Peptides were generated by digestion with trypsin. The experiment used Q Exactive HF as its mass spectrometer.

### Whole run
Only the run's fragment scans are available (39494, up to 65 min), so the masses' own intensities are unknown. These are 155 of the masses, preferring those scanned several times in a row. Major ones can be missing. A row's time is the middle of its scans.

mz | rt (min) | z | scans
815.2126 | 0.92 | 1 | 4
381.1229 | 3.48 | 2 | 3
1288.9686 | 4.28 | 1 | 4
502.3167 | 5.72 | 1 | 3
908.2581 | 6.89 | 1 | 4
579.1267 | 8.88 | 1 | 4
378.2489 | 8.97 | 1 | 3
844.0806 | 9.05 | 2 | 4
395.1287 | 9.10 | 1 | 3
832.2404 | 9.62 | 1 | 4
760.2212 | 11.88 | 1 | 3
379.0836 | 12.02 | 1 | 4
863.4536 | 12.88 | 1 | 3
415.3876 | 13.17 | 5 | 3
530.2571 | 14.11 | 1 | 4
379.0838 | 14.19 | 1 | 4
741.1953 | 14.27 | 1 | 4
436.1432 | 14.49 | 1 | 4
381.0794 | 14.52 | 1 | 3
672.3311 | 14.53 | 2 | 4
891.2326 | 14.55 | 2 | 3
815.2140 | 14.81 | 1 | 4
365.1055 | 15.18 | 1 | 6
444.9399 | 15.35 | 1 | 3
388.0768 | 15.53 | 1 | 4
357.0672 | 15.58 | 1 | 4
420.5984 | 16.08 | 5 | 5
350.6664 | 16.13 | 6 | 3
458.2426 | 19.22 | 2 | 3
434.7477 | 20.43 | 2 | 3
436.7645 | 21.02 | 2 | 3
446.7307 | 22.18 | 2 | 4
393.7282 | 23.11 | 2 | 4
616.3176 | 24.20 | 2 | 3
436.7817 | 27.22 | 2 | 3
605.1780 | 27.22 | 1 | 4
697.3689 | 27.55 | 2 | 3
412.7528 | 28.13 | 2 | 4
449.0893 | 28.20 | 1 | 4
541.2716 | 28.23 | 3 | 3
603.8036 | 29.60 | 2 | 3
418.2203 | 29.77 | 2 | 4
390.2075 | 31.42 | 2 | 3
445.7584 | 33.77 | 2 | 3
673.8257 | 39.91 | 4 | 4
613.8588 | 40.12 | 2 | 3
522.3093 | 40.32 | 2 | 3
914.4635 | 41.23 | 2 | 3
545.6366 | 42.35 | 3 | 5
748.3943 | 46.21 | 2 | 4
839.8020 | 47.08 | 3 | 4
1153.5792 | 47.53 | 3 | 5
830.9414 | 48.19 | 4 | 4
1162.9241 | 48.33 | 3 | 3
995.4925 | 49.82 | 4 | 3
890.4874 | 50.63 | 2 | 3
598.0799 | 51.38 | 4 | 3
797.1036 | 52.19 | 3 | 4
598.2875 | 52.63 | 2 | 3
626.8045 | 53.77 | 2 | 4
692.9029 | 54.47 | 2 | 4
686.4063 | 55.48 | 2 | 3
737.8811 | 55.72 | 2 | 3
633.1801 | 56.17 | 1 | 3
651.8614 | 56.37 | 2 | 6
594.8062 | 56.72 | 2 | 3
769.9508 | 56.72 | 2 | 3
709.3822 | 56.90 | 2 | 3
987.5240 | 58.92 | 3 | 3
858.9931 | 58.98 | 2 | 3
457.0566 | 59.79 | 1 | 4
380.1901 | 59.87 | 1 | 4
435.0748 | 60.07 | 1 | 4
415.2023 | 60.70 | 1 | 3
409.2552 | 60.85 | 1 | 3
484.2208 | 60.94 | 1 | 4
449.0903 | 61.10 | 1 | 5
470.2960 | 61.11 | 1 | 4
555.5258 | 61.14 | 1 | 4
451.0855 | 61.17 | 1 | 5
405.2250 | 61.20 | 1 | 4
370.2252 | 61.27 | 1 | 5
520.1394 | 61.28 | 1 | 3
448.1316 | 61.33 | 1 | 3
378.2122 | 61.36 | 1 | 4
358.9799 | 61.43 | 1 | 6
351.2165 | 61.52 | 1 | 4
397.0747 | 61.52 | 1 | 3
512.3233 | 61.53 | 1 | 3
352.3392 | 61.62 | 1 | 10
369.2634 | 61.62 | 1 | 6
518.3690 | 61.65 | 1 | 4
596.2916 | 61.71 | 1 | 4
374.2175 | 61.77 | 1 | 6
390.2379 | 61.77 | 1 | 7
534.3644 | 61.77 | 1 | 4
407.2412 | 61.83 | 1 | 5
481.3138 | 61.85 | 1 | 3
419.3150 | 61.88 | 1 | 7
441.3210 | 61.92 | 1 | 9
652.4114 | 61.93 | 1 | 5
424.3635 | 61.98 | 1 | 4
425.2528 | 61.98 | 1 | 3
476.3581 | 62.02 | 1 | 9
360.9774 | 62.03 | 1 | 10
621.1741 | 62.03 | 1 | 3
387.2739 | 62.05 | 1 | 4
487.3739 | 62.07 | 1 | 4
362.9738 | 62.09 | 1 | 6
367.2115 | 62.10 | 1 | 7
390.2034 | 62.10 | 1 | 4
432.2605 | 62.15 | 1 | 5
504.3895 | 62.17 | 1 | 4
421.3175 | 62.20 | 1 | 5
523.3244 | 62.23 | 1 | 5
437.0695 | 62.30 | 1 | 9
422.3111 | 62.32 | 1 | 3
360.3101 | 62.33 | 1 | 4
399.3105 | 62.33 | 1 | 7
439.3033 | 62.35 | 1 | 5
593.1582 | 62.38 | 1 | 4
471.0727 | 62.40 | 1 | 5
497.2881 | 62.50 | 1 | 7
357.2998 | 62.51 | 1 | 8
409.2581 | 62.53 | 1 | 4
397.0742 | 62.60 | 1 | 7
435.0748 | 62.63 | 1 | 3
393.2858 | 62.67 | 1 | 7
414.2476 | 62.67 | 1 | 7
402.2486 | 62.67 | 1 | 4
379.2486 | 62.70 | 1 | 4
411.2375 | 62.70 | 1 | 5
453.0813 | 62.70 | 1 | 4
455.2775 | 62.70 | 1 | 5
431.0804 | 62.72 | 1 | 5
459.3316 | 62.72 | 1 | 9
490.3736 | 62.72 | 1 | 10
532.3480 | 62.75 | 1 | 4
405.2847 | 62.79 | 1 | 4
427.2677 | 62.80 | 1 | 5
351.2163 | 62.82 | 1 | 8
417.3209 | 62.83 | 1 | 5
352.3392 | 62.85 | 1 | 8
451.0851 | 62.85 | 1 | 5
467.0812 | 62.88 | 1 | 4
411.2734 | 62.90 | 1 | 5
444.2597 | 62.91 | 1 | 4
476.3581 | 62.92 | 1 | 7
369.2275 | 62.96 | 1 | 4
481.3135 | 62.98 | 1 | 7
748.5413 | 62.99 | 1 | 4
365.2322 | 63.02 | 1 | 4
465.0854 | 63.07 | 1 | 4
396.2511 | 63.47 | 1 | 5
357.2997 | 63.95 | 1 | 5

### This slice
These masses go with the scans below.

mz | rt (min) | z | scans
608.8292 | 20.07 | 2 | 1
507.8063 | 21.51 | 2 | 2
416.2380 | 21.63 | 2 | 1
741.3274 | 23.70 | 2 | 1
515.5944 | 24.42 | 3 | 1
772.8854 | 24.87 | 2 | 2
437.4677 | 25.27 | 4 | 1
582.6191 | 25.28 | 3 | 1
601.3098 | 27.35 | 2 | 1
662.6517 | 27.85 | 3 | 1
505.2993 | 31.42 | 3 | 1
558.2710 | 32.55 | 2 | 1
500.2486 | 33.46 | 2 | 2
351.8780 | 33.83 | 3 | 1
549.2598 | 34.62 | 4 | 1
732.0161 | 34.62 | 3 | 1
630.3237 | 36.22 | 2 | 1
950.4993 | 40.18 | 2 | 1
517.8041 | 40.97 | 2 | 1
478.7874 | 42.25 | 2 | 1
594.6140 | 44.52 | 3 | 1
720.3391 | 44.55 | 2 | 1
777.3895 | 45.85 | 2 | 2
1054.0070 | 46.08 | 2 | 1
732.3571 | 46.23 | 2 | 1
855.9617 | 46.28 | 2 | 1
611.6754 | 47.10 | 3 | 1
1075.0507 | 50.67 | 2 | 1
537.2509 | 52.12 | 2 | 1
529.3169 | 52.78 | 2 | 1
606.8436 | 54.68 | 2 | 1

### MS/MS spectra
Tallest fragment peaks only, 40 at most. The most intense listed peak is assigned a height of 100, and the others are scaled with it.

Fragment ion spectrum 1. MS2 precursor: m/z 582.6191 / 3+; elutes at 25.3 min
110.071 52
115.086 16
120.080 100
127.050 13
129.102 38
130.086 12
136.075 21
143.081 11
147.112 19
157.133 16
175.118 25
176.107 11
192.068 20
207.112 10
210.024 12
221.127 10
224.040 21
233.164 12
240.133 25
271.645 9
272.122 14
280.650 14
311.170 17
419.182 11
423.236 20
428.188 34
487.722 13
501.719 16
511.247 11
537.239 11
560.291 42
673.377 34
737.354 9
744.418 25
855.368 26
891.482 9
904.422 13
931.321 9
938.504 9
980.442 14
Sequence: HRDTGSSNFALHTFR (good)
Fragment assignments: [(110.07, "imm(H)"), (120.08, "imm(F)"), (175.12, "y(1)"), (271.65, "y(4)-H2O^2+"), (280.65, "y(4)^2+"), (419.18, "b(8)-H2O^2+"), (423.24, "y(3)"), (428.19, "b(8)^2+"), (501.72, "b(9)^2+"), (537.24, "b(10)^2+"), (560.29, "y(4)"), (673.38, "y(5)"), (744.42, "y(6)"), (855.37, "b(8)"), (891.48, "y(7)")]

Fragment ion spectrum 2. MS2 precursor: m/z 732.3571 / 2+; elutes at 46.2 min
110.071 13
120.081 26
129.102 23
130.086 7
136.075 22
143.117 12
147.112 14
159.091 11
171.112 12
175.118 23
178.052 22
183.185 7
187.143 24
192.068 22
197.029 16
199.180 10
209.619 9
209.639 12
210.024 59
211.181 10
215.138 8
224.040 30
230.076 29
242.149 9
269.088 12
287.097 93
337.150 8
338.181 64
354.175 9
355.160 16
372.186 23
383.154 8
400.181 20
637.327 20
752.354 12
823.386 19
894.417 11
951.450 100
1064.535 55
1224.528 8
Sequence: DNGLIGAADLADYR (firm)
Fragment assignments: [(136.08, "imm(Y)"), (143.12, "int GL-CO"), (171.11, "int GL"), (175.12, "y(1)"), (230.08, "b(2)"), (242.15, "int IGA"), (269.09, "b(3)-H2O"), (287.10, "b(3)"), (338.18, "y(2)"), (372.19, "a(4)"), (383.15, "b(4)-NH3"), (400.18, "b(4)"), (637.33, "y(5)"), (752.35, "y(6)"), (823.39, "y(7)"), (951.45, "y(9)"), (1064.54, "y(10)")]

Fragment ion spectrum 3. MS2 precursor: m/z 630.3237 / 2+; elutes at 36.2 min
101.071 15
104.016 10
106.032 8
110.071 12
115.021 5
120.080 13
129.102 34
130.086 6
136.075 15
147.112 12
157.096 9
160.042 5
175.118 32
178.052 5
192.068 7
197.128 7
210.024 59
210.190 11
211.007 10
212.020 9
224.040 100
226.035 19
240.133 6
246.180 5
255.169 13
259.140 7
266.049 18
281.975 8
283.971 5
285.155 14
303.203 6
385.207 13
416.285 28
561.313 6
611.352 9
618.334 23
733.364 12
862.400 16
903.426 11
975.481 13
Sequence: GVQLEDGPAAFR (firm)
Fragment assignments: [(101.07, "imm(Q)"), (120.08, "imm(F)"), (129.10, "a(2)"), (157.10, "b(2)"), (175.12, "y(1)"), (240.13, "int PAA"), (285.16, "b(3)"), (561.31, "y(5)"), (618.33, "y(6)"), (733.36, "y(7)"), (862.40, "y(8)"), (975.48, "y(9)")]

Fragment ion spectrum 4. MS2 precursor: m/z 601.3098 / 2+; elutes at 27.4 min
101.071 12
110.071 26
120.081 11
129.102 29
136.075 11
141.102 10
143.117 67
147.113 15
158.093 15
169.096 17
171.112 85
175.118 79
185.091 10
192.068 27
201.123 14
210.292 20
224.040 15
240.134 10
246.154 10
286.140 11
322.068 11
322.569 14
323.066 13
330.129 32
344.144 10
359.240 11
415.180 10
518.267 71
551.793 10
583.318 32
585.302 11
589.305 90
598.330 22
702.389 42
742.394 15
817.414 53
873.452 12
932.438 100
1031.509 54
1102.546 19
Sequence: VAVDDLAGQSAR (firm)
Fragment assignments: [(101.07, "imm(Q)"), (143.12, "a(2)"), (158.09, "y(1)-NH3"), (171.11, "b(2)"), (175.12, "y(1)"), (246.15, "y(2)"), (286.14, "int AVD"), (330.13, "int VDD"), (344.14, "int DDL"), (415.18, "int DDLA"), (518.27, "y(5)"), (589.31, "y(6)"), (702.39, "y(7)"), (817.41, "y(8)"), (932.44, "y(9)"), (1031.51, "y(10)"), (1102.55, "y(11)")]

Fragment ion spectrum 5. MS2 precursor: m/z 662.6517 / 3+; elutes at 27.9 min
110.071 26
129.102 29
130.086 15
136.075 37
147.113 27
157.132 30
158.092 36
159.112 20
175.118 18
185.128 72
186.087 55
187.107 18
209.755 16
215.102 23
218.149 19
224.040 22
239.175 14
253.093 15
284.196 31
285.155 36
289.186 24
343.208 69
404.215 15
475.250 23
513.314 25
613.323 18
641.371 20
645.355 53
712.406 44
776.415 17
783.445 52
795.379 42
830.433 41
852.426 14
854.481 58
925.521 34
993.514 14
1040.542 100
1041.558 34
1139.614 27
Sequence: VDVDAGLSHSNDPGSSITSK (tentative)
Fragment assignments: [(110.07, "imm(H)"), (129.10, "y(1)-H2O"), (130.09, "y(1)-NH3"), (147.11, "y(1)"), (187.11, "a(2)"), (215.10, "b(2)"), (776.42, "y(8)")]
Likely co-fragmented peptide: NAVDAAAAQGIPAR, 2+, precursor 662.85. Ions: y(1) 175.12, b(2) 186.09, b(3) 285.16, y(3) 343.21, y(5) 513.31, y(6) 641.37, y(7) 712.41, y(8) 783.45, y(9) 854.48, y(10) 925.52, y(11) 1040.54, y(12) 1139.61

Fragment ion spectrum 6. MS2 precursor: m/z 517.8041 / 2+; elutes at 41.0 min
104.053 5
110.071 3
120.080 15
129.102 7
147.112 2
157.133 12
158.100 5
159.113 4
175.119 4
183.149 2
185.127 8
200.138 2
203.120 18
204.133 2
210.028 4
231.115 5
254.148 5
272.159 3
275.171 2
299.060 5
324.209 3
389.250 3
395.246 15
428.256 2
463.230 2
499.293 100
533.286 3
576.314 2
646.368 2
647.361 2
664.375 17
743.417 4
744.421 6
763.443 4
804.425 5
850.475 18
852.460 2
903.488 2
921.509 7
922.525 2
Sequence: LASVFQTLR (firm)
Fragment assignments: [(120.08, "imm(F)"), (157.13, "a(2)"), (175.12, "y(1)"), (185.13, "b(2)"), (254.15, "b(3)-H2O"), (272.16, "b(3)"), (389.25, "y(3)"), (499.29, "y(4)-H2O"), (664.38, "y(5)"), (763.44, "y(6)"), (850.48, "y(7)"), (921.51, "y(8)")]

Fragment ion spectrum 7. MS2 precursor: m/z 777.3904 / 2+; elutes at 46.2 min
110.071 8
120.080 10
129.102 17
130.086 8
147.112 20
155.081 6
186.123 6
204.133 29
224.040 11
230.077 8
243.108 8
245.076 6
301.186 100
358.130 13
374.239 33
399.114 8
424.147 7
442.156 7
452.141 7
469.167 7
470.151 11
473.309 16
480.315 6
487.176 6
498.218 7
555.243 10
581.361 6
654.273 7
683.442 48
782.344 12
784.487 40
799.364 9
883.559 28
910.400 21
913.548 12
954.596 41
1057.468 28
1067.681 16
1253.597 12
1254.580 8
Sequence: [Gln->pyro-Glu]-QSALDFHQFPVPGK (firm)
Fragment assignments: [(110.07, "imm(H)"), (120.08, "imm(F)"), (129.10, "y(1)-H2O"), (130.09, "y(1)-NH3"), (147.11, "y(1)"), (186.12, "y(2)-H2O"), (204.13, "y(2)"), (301.19, "y(3)"), (498.22, "b(5)"), (782.34, "b(7)"), (910.40, "b(8)"), (1057.47, "b(9)"), (1253.60, "b(11)")]
Likely co-fragmented peptide: AGNDELAVTPLVGLGK, 2+, precursor 777.43. Ions: b(3) 243.11, y(4) 374.24, y(5) 473.31, b(5) 487.18, y(7) 683.44, y(8) 784.49, y(9) 883.56, y(10) 954.60, y(11) 1067.68

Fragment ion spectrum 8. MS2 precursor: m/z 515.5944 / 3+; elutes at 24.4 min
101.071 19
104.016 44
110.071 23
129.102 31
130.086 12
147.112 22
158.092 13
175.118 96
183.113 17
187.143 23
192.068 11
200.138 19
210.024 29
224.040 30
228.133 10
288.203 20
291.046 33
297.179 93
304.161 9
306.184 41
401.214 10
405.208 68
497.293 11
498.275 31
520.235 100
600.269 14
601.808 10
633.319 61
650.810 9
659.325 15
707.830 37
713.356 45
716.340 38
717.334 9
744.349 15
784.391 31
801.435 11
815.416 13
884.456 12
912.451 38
Sequence: LNDRVDAQIDTER (firm)
Fragment assignments: [(101.07, "imm(Q)"), (158.09, "y(1)-NH3"), (175.12, "y(1)"), (200.14, "a(2)"), (228.13, "b(2)"), (304.16, "y(2)"), (405.21, "y(3)"), (520.24, "y(4)"), (601.81, "y(10)^2+"), (633.32, "y(5)"), (650.81, "y(11)-NH3^2+"), (659.33, "y(11)^2+"), (707.83, "y(12)-NH3^2+"), (713.36, "b(6)"), (716.34, "y(12)^2+"), (744.35, "y(6)-NH3"), (784.39, "b(7)"), (884.46, "a(8)"), (912.45, "b(8)")]

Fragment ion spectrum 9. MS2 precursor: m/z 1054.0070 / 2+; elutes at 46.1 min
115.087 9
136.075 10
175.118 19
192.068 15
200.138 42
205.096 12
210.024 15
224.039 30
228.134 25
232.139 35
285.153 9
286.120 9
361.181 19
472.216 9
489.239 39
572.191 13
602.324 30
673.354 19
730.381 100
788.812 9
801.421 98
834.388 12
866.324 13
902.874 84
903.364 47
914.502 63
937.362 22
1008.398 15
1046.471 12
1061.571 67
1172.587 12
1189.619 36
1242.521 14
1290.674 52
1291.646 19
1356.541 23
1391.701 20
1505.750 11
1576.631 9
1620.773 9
Sequence: NLGSDDNTTQFLAGAIQEGR (firm)
Fragment assignments: [(175.12, "y(1)"), (200.14, "a(2)"), (228.13, "b(2)"), (232.14, "y(2)"), (285.15, "b(3)"), (361.18, "y(3)"), (472.22, "y(4)-NH3"), (489.24, "y(4)"), (602.32, "y(5)"), (673.35, "y(6)"), (730.38, "y(7)"), (801.42, "y(8)"), (914.50, "y(9)"), (1061.57, "y(10)"), (1172.59, "y(11)-NH3"), (1189.62, "y(11)"), (1290.67, "y(12)"), (1391.70, "y(13)"), (1505.75, "y(14)"), (1620.77, "y(15)")]

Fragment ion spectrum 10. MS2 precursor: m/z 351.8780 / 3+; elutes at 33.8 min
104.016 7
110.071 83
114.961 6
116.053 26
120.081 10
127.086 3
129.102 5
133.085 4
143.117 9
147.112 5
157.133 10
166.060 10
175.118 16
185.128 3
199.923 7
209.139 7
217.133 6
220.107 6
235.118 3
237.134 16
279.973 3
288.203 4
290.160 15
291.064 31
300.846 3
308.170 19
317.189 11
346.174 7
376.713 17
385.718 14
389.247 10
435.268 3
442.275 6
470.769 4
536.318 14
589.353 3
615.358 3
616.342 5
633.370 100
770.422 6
Sequence: LAVHPFTIR (firm)
Fragment assignments: [(110.07, "imm(H)"), (120.08, "imm(F)"), (157.13, "a(2)"), (175.12, "y(1)"), (185.13, "b(2)"), (209.14, "int VH-CO"), (235.12, "int HP"), (237.13, "int VH"), (288.20, "y(2)"), (308.17, "int AVH"), (317.19, "y(5)^2+"), (346.17, "int PFT"), (376.71, "y(6)-H2O^2+"), (385.72, "y(6)^2+"), (389.25, "y(3)"), (470.77, "y(8)^2+"), (536.32, "y(4)"), (615.36, "y(5)-H2O"), (616.34, "y(5)-NH3"), (633.37, "y(5)"), (770.42, "y(6)")]

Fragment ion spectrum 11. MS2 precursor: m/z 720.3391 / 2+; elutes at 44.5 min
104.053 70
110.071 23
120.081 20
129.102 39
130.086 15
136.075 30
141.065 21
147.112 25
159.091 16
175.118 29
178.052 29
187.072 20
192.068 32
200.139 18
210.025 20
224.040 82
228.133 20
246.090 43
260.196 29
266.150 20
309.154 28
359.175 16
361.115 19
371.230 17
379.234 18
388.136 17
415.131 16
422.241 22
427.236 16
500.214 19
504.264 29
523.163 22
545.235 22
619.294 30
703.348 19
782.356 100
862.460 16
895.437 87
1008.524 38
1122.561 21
Sequence: ADMNLLYDDELK (firm)
Fragment assignments: [(104.05, "imm(M)"), (129.10, "y(1)-H2O"), (130.09, "y(1)-NH3"), (136.08, "imm(Y)"), (147.11, "y(1)"), (187.07, "b(2)"), (200.14, "int NL-CO"), (228.13, "int NL"), (246.09, "int MN"), (260.20, "y(2)"), (359.18, "int MNL"), (361.12, "int DMN"), (371.23, "y(3)-H2O"), (415.13, "b(4)-NH3"), (504.26, "y(4)"), (523.16, "int YDDE"), (545.24, "b(5)"), (619.29, "y(5)"), (782.36, "y(6)"), (895.44, "y(7)"), (1008.52, "y(8)"), (1122.56, "y(9)")]

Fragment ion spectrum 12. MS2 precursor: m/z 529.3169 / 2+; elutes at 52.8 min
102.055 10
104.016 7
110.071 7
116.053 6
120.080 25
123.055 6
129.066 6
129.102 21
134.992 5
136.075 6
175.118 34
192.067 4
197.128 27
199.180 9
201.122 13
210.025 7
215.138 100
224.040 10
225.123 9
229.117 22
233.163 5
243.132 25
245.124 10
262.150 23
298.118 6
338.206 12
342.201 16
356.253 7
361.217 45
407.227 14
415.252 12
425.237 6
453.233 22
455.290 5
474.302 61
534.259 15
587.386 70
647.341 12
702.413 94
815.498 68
Sequence: ELLDLLVSR (firm)
Fragment assignments: [(102.06, "a(1)"), (175.12, "y(1)"), (201.12, "int LD-CO"), (215.14, "a(2)"), (225.12, "b(2)-H2O"), (229.12, "int LD"), (243.13, "b(2)"), (245.12, "y(2)-NH3"), (262.15, "y(2)"), (338.21, "b(3)-H2O"), (342.20, "int LLD"), (361.22, "y(3)"), (453.23, "b(4)-H2O"), (474.30, "y(4)"), (587.39, "y(5)"), (702.41, "y(6)"), (815.50, "y(7)")]

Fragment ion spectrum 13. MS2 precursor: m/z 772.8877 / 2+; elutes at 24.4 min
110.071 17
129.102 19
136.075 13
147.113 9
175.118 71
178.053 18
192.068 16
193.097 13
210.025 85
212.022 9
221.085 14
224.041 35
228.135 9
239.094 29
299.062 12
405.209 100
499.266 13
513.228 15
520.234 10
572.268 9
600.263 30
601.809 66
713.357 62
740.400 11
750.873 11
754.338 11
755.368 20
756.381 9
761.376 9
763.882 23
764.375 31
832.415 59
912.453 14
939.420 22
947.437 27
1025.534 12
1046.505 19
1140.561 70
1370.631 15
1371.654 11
Same neutral mass as scan 8, in a different charge state and at about the same time. Recurring here: that scan's b(2), b(6), b(8), y(1), y(3), y(4) and y(10)^2+.
Sequence: LNDRVDAQIDTER (firm)
Fragment assignments: [(175.12, "y(1)"), (228.14, "b(2)"), (405.21, "y(3)"), (499.27, "b(4)"), (520.23, "y(4)"), (601.81, "y(10)^2+"), (713.36, "b(6)"), (761.38, "y(6)"), (763.88, "precursor-H2O^2+"), (764.38, "precursor-NH3^2+"), (832.42, "y(7)"), (912.45, "b(8)"), (947.44, "y(8)"), (1025.53, "b(9)"), (1046.51, "y(9)"), (1140.56, "b(10)")]

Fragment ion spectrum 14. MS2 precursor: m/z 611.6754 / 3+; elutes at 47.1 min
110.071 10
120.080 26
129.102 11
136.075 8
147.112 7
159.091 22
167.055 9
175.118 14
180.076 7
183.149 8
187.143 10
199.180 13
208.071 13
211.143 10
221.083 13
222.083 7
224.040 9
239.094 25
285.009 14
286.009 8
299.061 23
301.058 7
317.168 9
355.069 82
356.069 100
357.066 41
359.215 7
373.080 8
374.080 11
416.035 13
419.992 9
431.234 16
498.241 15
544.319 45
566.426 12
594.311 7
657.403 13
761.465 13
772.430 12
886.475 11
Sequence: LLQHIGVWNDILQQR (firm)
Fragment assignments: [(110.07, "imm(H)"), (159.09, "imm(W)"), (175.12, "y(1)"), (199.18, "a(2)"), (431.23, "y(3)"), (544.32, "y(4)"), (657.40, "y(5)"), (761.47, "b(7)"), (772.43, "y(6)"), (886.48, "y(7)")]

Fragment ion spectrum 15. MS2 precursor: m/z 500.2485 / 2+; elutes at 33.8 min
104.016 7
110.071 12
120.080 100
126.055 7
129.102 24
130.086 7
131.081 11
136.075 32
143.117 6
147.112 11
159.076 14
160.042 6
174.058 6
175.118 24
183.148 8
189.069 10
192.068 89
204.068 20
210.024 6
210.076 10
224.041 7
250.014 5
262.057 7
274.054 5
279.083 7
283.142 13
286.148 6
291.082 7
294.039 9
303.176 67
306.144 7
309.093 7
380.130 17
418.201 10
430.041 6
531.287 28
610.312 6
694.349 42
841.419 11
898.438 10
Sequence: TGFYLDQR (firm)
Fragment assignments: [(120.08, "imm(F)"), (131.08, "a(2)"), (136.08, "imm(Y)"), (159.08, "b(2)"), (175.12, "y(1)"), (286.15, "y(2)-NH3"), (303.18, "y(2)"), (306.14, "b(3)"), (418.20, "y(3)"), (531.29, "y(4)"), (694.35, "y(5)"), (841.42, "y(6)"), (898.44, "y(7)")]

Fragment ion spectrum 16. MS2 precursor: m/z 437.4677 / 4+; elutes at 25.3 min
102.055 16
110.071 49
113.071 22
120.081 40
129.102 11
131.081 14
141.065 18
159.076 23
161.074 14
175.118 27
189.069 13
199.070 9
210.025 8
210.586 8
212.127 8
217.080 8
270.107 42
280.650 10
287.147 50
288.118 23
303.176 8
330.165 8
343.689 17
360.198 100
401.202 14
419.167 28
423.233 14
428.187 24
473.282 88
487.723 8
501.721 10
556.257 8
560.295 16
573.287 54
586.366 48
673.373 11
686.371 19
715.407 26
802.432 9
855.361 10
Sequence: HRDTGSSNFALHTFR picked at isotope +1 (good)
Fragment assignments: [(110.07, "imm(H)"), (120.08, "imm(F)"), (175.12, "y(1)"), (280.65, "y(4)^2+"), (423.23, "y(3)"), (428.19, "b(8)^2+"), (501.72, "b(9)^2+"), (560.30, "y(4)"), (673.37, "y(5)"), (855.36, "b(8)")]

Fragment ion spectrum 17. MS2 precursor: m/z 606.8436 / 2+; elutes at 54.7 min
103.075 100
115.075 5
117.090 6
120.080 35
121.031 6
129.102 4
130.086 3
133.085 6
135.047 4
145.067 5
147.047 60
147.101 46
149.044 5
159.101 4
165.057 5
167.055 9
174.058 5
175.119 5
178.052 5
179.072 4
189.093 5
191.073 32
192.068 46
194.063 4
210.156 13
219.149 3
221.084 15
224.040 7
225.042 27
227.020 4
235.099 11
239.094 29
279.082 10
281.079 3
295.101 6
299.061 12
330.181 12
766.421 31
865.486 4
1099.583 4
Sequence: ISFVPFAIYR (good)
Fragment assignments: [(120.08, "imm(F)"), (175.12, "y(1)"), (330.18, "b(3)-H2O"), (766.42, "y(6)"), (865.49, "y(7)"), (1099.58, "y(9)")]

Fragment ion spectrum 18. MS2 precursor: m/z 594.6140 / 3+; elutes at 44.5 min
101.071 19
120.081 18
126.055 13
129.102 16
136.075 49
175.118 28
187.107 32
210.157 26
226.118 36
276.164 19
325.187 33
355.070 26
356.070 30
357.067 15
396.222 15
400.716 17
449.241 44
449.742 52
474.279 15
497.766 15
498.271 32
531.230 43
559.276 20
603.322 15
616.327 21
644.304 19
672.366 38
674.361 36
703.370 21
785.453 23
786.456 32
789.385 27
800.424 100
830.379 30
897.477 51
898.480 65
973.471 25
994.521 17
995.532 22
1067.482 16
Sequence: REMNIADYDAELWR (firm)
Fragment assignments: [(136.08, "imm(Y)"), (175.12, "y(1)"), (474.28, "y(3)"), (531.23, "b(4)"), (603.32, "y(4)"), (674.36, "y(5)"), (789.39, "y(6)"), (830.38, "b(7)"), (1067.48, "y(8)")]
Likely co-fragmented peptide: APQVYILPPPAEQLSR, 3+, precursor 593.66. Ions: b(4) 396.22, b(6) 672.37, y(6) 703.37, b(7) 785.45, y(7) 800.42, y(8) 897.48, y(9) 994.52

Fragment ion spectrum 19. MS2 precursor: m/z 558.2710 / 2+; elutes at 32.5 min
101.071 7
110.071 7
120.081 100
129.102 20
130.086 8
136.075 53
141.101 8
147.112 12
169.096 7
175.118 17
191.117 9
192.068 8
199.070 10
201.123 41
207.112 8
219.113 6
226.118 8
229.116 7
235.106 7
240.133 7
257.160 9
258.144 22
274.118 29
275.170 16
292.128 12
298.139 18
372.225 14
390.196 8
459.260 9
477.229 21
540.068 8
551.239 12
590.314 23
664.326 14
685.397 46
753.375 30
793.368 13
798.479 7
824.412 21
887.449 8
Sequence: GSFAYLSDQK (firm)
Fragment assignments: [(101.07, "imm(Q)"), (120.08, "imm(F)"), (129.10, "y(1)-H2O"), (130.09, "y(1)-NH3"), (136.08, "imm(Y)"), (147.11, "y(1)"), (191.12, "int FA-CO"), (201.12, "int LS"), (207.11, "int SF-CO"), (219.11, "int FA"), (235.11, "int SF"), (257.16, "y(2)-H2O"), (258.14, "y(2)-NH3"), (274.12, "b(3)-H2O"), (275.17, "y(2)"), (292.13, "b(3)"), (390.20, "y(3)"), (477.23, "y(4)"), (590.31, "y(5)"), (753.38, "y(6)"), (824.41, "y(7)")]

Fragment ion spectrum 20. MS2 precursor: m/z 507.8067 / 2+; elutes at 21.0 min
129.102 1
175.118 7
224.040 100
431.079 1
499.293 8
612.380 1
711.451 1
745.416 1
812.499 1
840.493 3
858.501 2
Sequence: RLQTIVER (firm)
Fragment assignments: [(175.12, "y(1)"), (499.29, "b(4)"), (612.38, "b(5)"), (711.45, "b(6)"), (745.42, "y(6)"), (812.50, "a(7)"), (840.49, "b(7)"), (858.50, "y(7)")]

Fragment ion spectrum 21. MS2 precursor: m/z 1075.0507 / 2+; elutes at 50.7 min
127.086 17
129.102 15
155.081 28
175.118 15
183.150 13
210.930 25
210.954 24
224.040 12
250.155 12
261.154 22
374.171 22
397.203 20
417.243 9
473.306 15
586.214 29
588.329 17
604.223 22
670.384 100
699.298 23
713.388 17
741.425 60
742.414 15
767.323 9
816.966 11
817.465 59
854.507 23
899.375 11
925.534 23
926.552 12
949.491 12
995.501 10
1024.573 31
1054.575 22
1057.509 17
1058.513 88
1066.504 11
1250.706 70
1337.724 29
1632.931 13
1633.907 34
Sequence: no reliable match

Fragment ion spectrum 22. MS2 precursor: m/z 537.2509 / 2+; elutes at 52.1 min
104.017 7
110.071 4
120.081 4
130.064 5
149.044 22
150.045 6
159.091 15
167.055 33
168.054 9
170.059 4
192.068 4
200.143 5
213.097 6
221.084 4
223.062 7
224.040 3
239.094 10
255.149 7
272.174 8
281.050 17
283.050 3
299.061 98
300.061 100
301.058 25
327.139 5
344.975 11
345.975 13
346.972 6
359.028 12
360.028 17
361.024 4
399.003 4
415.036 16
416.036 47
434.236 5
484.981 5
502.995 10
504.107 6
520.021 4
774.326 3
Sequence: WLNWFNHG (good)
Fragment assignments: [(110.07, "imm(H)"), (120.08, "imm(F)"), (159.09, "imm(W)"), (213.10, "y(2)"), (272.17, "a(2)"), (327.14, "y(3)"), (774.33, "y(6)")]

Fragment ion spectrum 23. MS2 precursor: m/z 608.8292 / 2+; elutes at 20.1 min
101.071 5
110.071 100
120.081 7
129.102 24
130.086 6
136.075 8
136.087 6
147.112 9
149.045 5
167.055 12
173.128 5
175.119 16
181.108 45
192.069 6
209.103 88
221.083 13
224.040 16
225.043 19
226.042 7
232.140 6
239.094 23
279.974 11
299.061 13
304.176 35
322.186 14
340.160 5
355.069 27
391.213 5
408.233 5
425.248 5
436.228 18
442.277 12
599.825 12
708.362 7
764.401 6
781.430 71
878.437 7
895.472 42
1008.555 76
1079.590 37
Sequence: HALNPNQPIGR (firm)
Fragment assignments: [(101.07, "imm(Q)"), (110.07, "imm(H)"), (175.12, "y(1)"), (181.11, "a(2)"), (209.10, "b(2)"), (232.14, "y(2)"), (304.18, "b(3)-H2O"), (322.19, "b(3)"), (340.16, "int PNQ"), (408.23, "a(4)"), (425.25, "y(4)-NH3"), (436.23, "b(4)"), (442.28, "y(4)"), (599.83, "precursor-H2O^2+"), (764.40, "y(7)-NH3"), (781.43, "y(7)"), (878.44, "y(8)-NH3"), (895.47, "y(8)"), (1008.56, "y(9)"), (1079.59, "y(10)")]

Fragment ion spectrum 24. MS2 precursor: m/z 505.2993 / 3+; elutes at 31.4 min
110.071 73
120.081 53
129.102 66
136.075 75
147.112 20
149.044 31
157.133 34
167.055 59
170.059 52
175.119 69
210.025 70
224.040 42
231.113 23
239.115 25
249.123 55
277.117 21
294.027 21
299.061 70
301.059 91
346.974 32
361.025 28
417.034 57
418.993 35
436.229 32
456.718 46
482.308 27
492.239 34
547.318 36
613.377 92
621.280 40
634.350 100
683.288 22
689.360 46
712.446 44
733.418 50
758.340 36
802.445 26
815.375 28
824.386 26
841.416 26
Sequence: KFQVGEIVNVRPK (good)
Fragment assignments: [(120.08, "imm(F)"), (129.10, "y(1)-H2O"), (147.11, "y(1)"), (482.31, "y(4)-NH3"), (547.32, "y(10)-NH3^2+"), (613.38, "y(5)"), (689.36, "b(6)"), (712.45, "y(6)"), (802.45, "b(7)")]

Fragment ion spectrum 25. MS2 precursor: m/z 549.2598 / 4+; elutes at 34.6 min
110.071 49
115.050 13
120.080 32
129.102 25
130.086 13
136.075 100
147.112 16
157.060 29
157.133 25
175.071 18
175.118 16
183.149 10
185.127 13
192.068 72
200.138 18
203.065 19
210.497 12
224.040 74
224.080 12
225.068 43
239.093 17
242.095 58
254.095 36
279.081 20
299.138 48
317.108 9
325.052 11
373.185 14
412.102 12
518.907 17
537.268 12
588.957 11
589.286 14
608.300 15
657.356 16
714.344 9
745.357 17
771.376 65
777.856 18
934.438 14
Sequence: SDNLPLHENGMQIHAFAGDK (good)
Fragment assignments: [(110.07, "imm(H)"), (120.08, "imm(F)"), (129.10, "y(1)-H2O"), (130.09, "y(1)-NH3"), (147.11, "y(1)"), (175.07, "a(2)"), (203.07, "b(2)"), (317.11, "b(3)"), (373.19, "y(7)^2+"), (518.91, "y(14)^3+"), (537.27, "y(5)"), (588.96, "y(16)^3+"), (589.29, "y(16)^3+ 13C"), (608.30, "y(6)"), (745.36, "y(7)"), (777.86, "y(14)^2+")]

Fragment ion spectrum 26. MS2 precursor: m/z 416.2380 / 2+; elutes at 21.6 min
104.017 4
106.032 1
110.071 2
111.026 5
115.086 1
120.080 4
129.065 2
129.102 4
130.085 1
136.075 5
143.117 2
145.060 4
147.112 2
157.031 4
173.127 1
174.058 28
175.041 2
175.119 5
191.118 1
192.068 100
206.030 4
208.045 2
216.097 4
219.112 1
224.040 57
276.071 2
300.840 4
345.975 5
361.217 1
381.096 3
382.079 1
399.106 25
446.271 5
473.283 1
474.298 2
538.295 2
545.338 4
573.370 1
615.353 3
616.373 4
Sequence: SGAAVTIGR (good)
Fragment assignments: [(145.06, "b(2)"), (175.12, "y(1)"), (216.10, "b(3)"), (446.27, "y(4)"), (545.34, "y(5)"), (616.37, "y(6)")]

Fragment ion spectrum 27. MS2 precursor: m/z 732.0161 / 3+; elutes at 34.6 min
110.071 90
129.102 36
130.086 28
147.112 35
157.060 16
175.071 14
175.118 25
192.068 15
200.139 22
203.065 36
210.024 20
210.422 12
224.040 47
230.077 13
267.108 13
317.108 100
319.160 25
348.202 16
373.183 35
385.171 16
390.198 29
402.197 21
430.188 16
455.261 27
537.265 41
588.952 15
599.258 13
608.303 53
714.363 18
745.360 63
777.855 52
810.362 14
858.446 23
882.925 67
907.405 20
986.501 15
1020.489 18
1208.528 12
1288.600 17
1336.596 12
Same neutral mass as scan 25, at another charge and at about the same time. Shared peaks include that scan's b(2), b(3), y(1), y(5), y(6), y(7), y(7)^2+ and y(14)^2+.
Sequence: SDNLPLHENGMQIHAFAGDK (firm)
Fragment assignments: [(110.07, "imm(H)"), (129.10, "y(1)-H2O"), (130.09, "y(1)-NH3"), (147.11, "y(1)"), (175.07, "a(2)"), (203.07, "b(2)"), (230.08, "int DN"), (267.11, "int HE"), (317.11, "b(3)"), (319.16, "y(3)"), (348.20, "int PLH"), (373.18, "y(7)^2+"), (390.20, "y(4)"), (402.20, "a(4)"), (430.19, "b(4)"), (537.27, "y(5)"), (608.30, "y(6)"), (745.36, "y(7)"), (777.86, "y(14)^2+"), (858.45, "y(8)"), (882.93, "y(16)^2+"), (986.50, "y(9)"), (1208.53, "b(11)"), (1288.60, "y(12)"), (1336.60, "b(12)")]

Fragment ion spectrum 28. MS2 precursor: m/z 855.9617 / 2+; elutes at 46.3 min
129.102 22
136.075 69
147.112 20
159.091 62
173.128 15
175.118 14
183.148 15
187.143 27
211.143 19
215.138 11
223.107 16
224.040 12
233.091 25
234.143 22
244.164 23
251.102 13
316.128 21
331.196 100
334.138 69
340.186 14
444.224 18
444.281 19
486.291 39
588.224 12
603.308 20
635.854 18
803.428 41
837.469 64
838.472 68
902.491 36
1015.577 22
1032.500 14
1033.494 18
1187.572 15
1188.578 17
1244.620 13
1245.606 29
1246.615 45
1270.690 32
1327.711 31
Sequence: LPLTVMAVDDNPANLK (tentative)
Fragment assignments: [(129.10, "y(1)-H2O"), (147.11, "y(1)"), (183.15, "a(2)"), (211.14, "b(2)"), (1187.57, "y(11)"), (1188.58, "y(11) 13C")]

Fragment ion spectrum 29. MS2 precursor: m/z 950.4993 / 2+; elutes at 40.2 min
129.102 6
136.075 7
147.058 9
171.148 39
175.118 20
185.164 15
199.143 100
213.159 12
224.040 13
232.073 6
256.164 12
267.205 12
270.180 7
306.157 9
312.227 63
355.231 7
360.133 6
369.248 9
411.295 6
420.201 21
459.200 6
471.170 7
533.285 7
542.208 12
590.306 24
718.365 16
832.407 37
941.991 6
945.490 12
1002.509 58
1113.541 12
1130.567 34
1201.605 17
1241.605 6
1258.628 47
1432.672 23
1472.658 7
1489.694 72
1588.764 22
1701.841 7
Sequence: VVIVGC[+71.0371]GAQGLNQGLNMR (good)
Fragment assignments: [(171.15, "a(2)"), (175.12, "y(1)"), (185.16, "int VI-CO"), (199.14, "b(2)"), (213.16, "int VI"), (232.07, "int GC[+71.0371]"), (270.18, "int IVG"), (306.16, "y(2)"), (312.23, "b(3)"), (360.13, "int GC[+71.0371]GA"), (369.25, "int VIVG"), (411.30, "b(4)"), (420.20, "y(3)"), (533.29, "y(4)"), (590.31, "y(5)"), (718.37, "y(6)"), (832.41, "y(7)"), (945.49, "y(8)"), (1002.51, "y(9)"), (1113.54, "y(10)-NH3"), (1130.57, "y(10)"), (1201.61, "y(11)"), (1241.61, "y(12)-NH3"), (1258.63, "y(12)"), (1432.67, "y(13)"), (1472.66, "y(14)-NH3"), (1489.69, "y(14)"), (1588.76, "y(15)"), (1701.84, "y(16)")]

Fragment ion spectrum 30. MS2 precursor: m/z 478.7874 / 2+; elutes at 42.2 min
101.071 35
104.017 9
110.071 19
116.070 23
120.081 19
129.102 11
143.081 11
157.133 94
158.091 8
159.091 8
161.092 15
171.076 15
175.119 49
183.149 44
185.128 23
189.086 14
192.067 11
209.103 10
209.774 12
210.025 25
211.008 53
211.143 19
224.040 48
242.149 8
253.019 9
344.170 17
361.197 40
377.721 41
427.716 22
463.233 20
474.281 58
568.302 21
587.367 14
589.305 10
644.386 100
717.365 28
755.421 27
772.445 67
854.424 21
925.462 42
Sequence: ALQGIIWR (tentative); alternatively AIQGIIWR (tentative)
Fragment assignments (top candidate): [(101.07, "imm(Q)"), (157.13, "a(2)"), (158.09, "y(1)-NH3"), (159.09, "imm(W)"), (175.12, "y(1)"), (185.13, "b(2)"), (242.15, "int LQ"), (344.17, "y(2)-NH3"), (361.20, "y(2)"), (474.28, "y(3)"), (587.37, "y(4)"), (644.39, "y(5)"), (755.42, "y(6)-NH3"), (772.45, "y(6)")]

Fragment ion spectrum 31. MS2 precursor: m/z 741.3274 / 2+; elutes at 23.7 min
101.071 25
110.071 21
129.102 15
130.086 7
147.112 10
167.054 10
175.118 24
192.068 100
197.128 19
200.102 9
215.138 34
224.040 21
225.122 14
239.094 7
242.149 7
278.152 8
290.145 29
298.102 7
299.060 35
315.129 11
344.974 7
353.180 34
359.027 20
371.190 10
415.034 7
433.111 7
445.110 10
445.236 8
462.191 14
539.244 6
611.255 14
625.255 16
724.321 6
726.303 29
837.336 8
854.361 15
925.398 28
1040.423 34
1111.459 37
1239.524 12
Sequence: EIQADAQTYGDDR (firm)
Fragment assignments: [(101.07, "imm(Q)"), (175.12, "y(1)"), (200.10, "int QA"), (215.14, "a(2)"), (225.12, "b(2)-H2O"), (242.15, "int IQ"), (290.15, "y(2)"), (315.13, "int QAD"), (353.18, "b(3)-H2O"), (371.19, "b(3)"), (462.19, "y(4)"), (539.24, "b(5)-H2O"), (625.26, "y(5)"), (726.30, "y(6)"), (837.34, "y(7)-NH3"), (854.36, "y(7)"), (925.40, "y(8)"), (1040.42, "y(9)"), (1111.46, "y(10)"), (1239.52, "y(11)")]

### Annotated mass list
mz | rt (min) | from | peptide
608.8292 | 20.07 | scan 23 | HALNPNQPIGR
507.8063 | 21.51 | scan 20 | RLQTIVER
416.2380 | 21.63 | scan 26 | SGAAVTIGR
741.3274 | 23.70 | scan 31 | EIQADAQTYGDDR
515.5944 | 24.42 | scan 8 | LNDRVDAQIDTER
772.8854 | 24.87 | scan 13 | LNDRVDAQIDTER
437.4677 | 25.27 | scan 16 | HRDTGSSNFALHTFR picked at isotope +1
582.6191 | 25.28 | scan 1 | HRDTGSSNFALHTFR
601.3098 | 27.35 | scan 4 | VAVDDLAGQSAR
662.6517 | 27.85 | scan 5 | VDVDAGLSHSNDPGSSITSK (uncertain)
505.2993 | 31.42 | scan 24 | KFQVGEIVNVRPK
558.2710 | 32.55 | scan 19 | GSFAYLSDQK
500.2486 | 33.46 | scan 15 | TGFYLDQR
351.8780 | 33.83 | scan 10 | LAVHPFTIR
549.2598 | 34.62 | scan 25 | SDNLPLHENGMQIHAFAGDK
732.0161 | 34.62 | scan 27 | SDNLPLHENGMQIHAFAGDK
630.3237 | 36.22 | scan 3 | GVQLEDGPAAFR
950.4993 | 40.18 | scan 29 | VVIVGC[+71.0371]GAQGLNQGLNMR
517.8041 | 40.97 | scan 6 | LASVFQTLR
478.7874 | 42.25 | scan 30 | ALQGIIWR (I or L uncertain)
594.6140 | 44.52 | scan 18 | REMNIADYDAELWR
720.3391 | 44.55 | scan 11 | ADMNLLYDDELK
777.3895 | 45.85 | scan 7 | [Gln->pyro-Glu]-QSALDFHQFPVPGK
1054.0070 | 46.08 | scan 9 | NLGSDDNTTQFLAGAIQEGR
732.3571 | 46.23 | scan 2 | DNGLIGAADLADYR
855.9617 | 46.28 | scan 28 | LPLTVMAVDDNPANLK (uncertain)
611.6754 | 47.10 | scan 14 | LLQHIGVWNDILQQR
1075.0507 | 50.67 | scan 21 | unassigned
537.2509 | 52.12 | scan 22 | WLNWFNHG
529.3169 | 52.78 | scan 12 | ELLDLLVSR
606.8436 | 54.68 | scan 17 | ISFVPFAIYR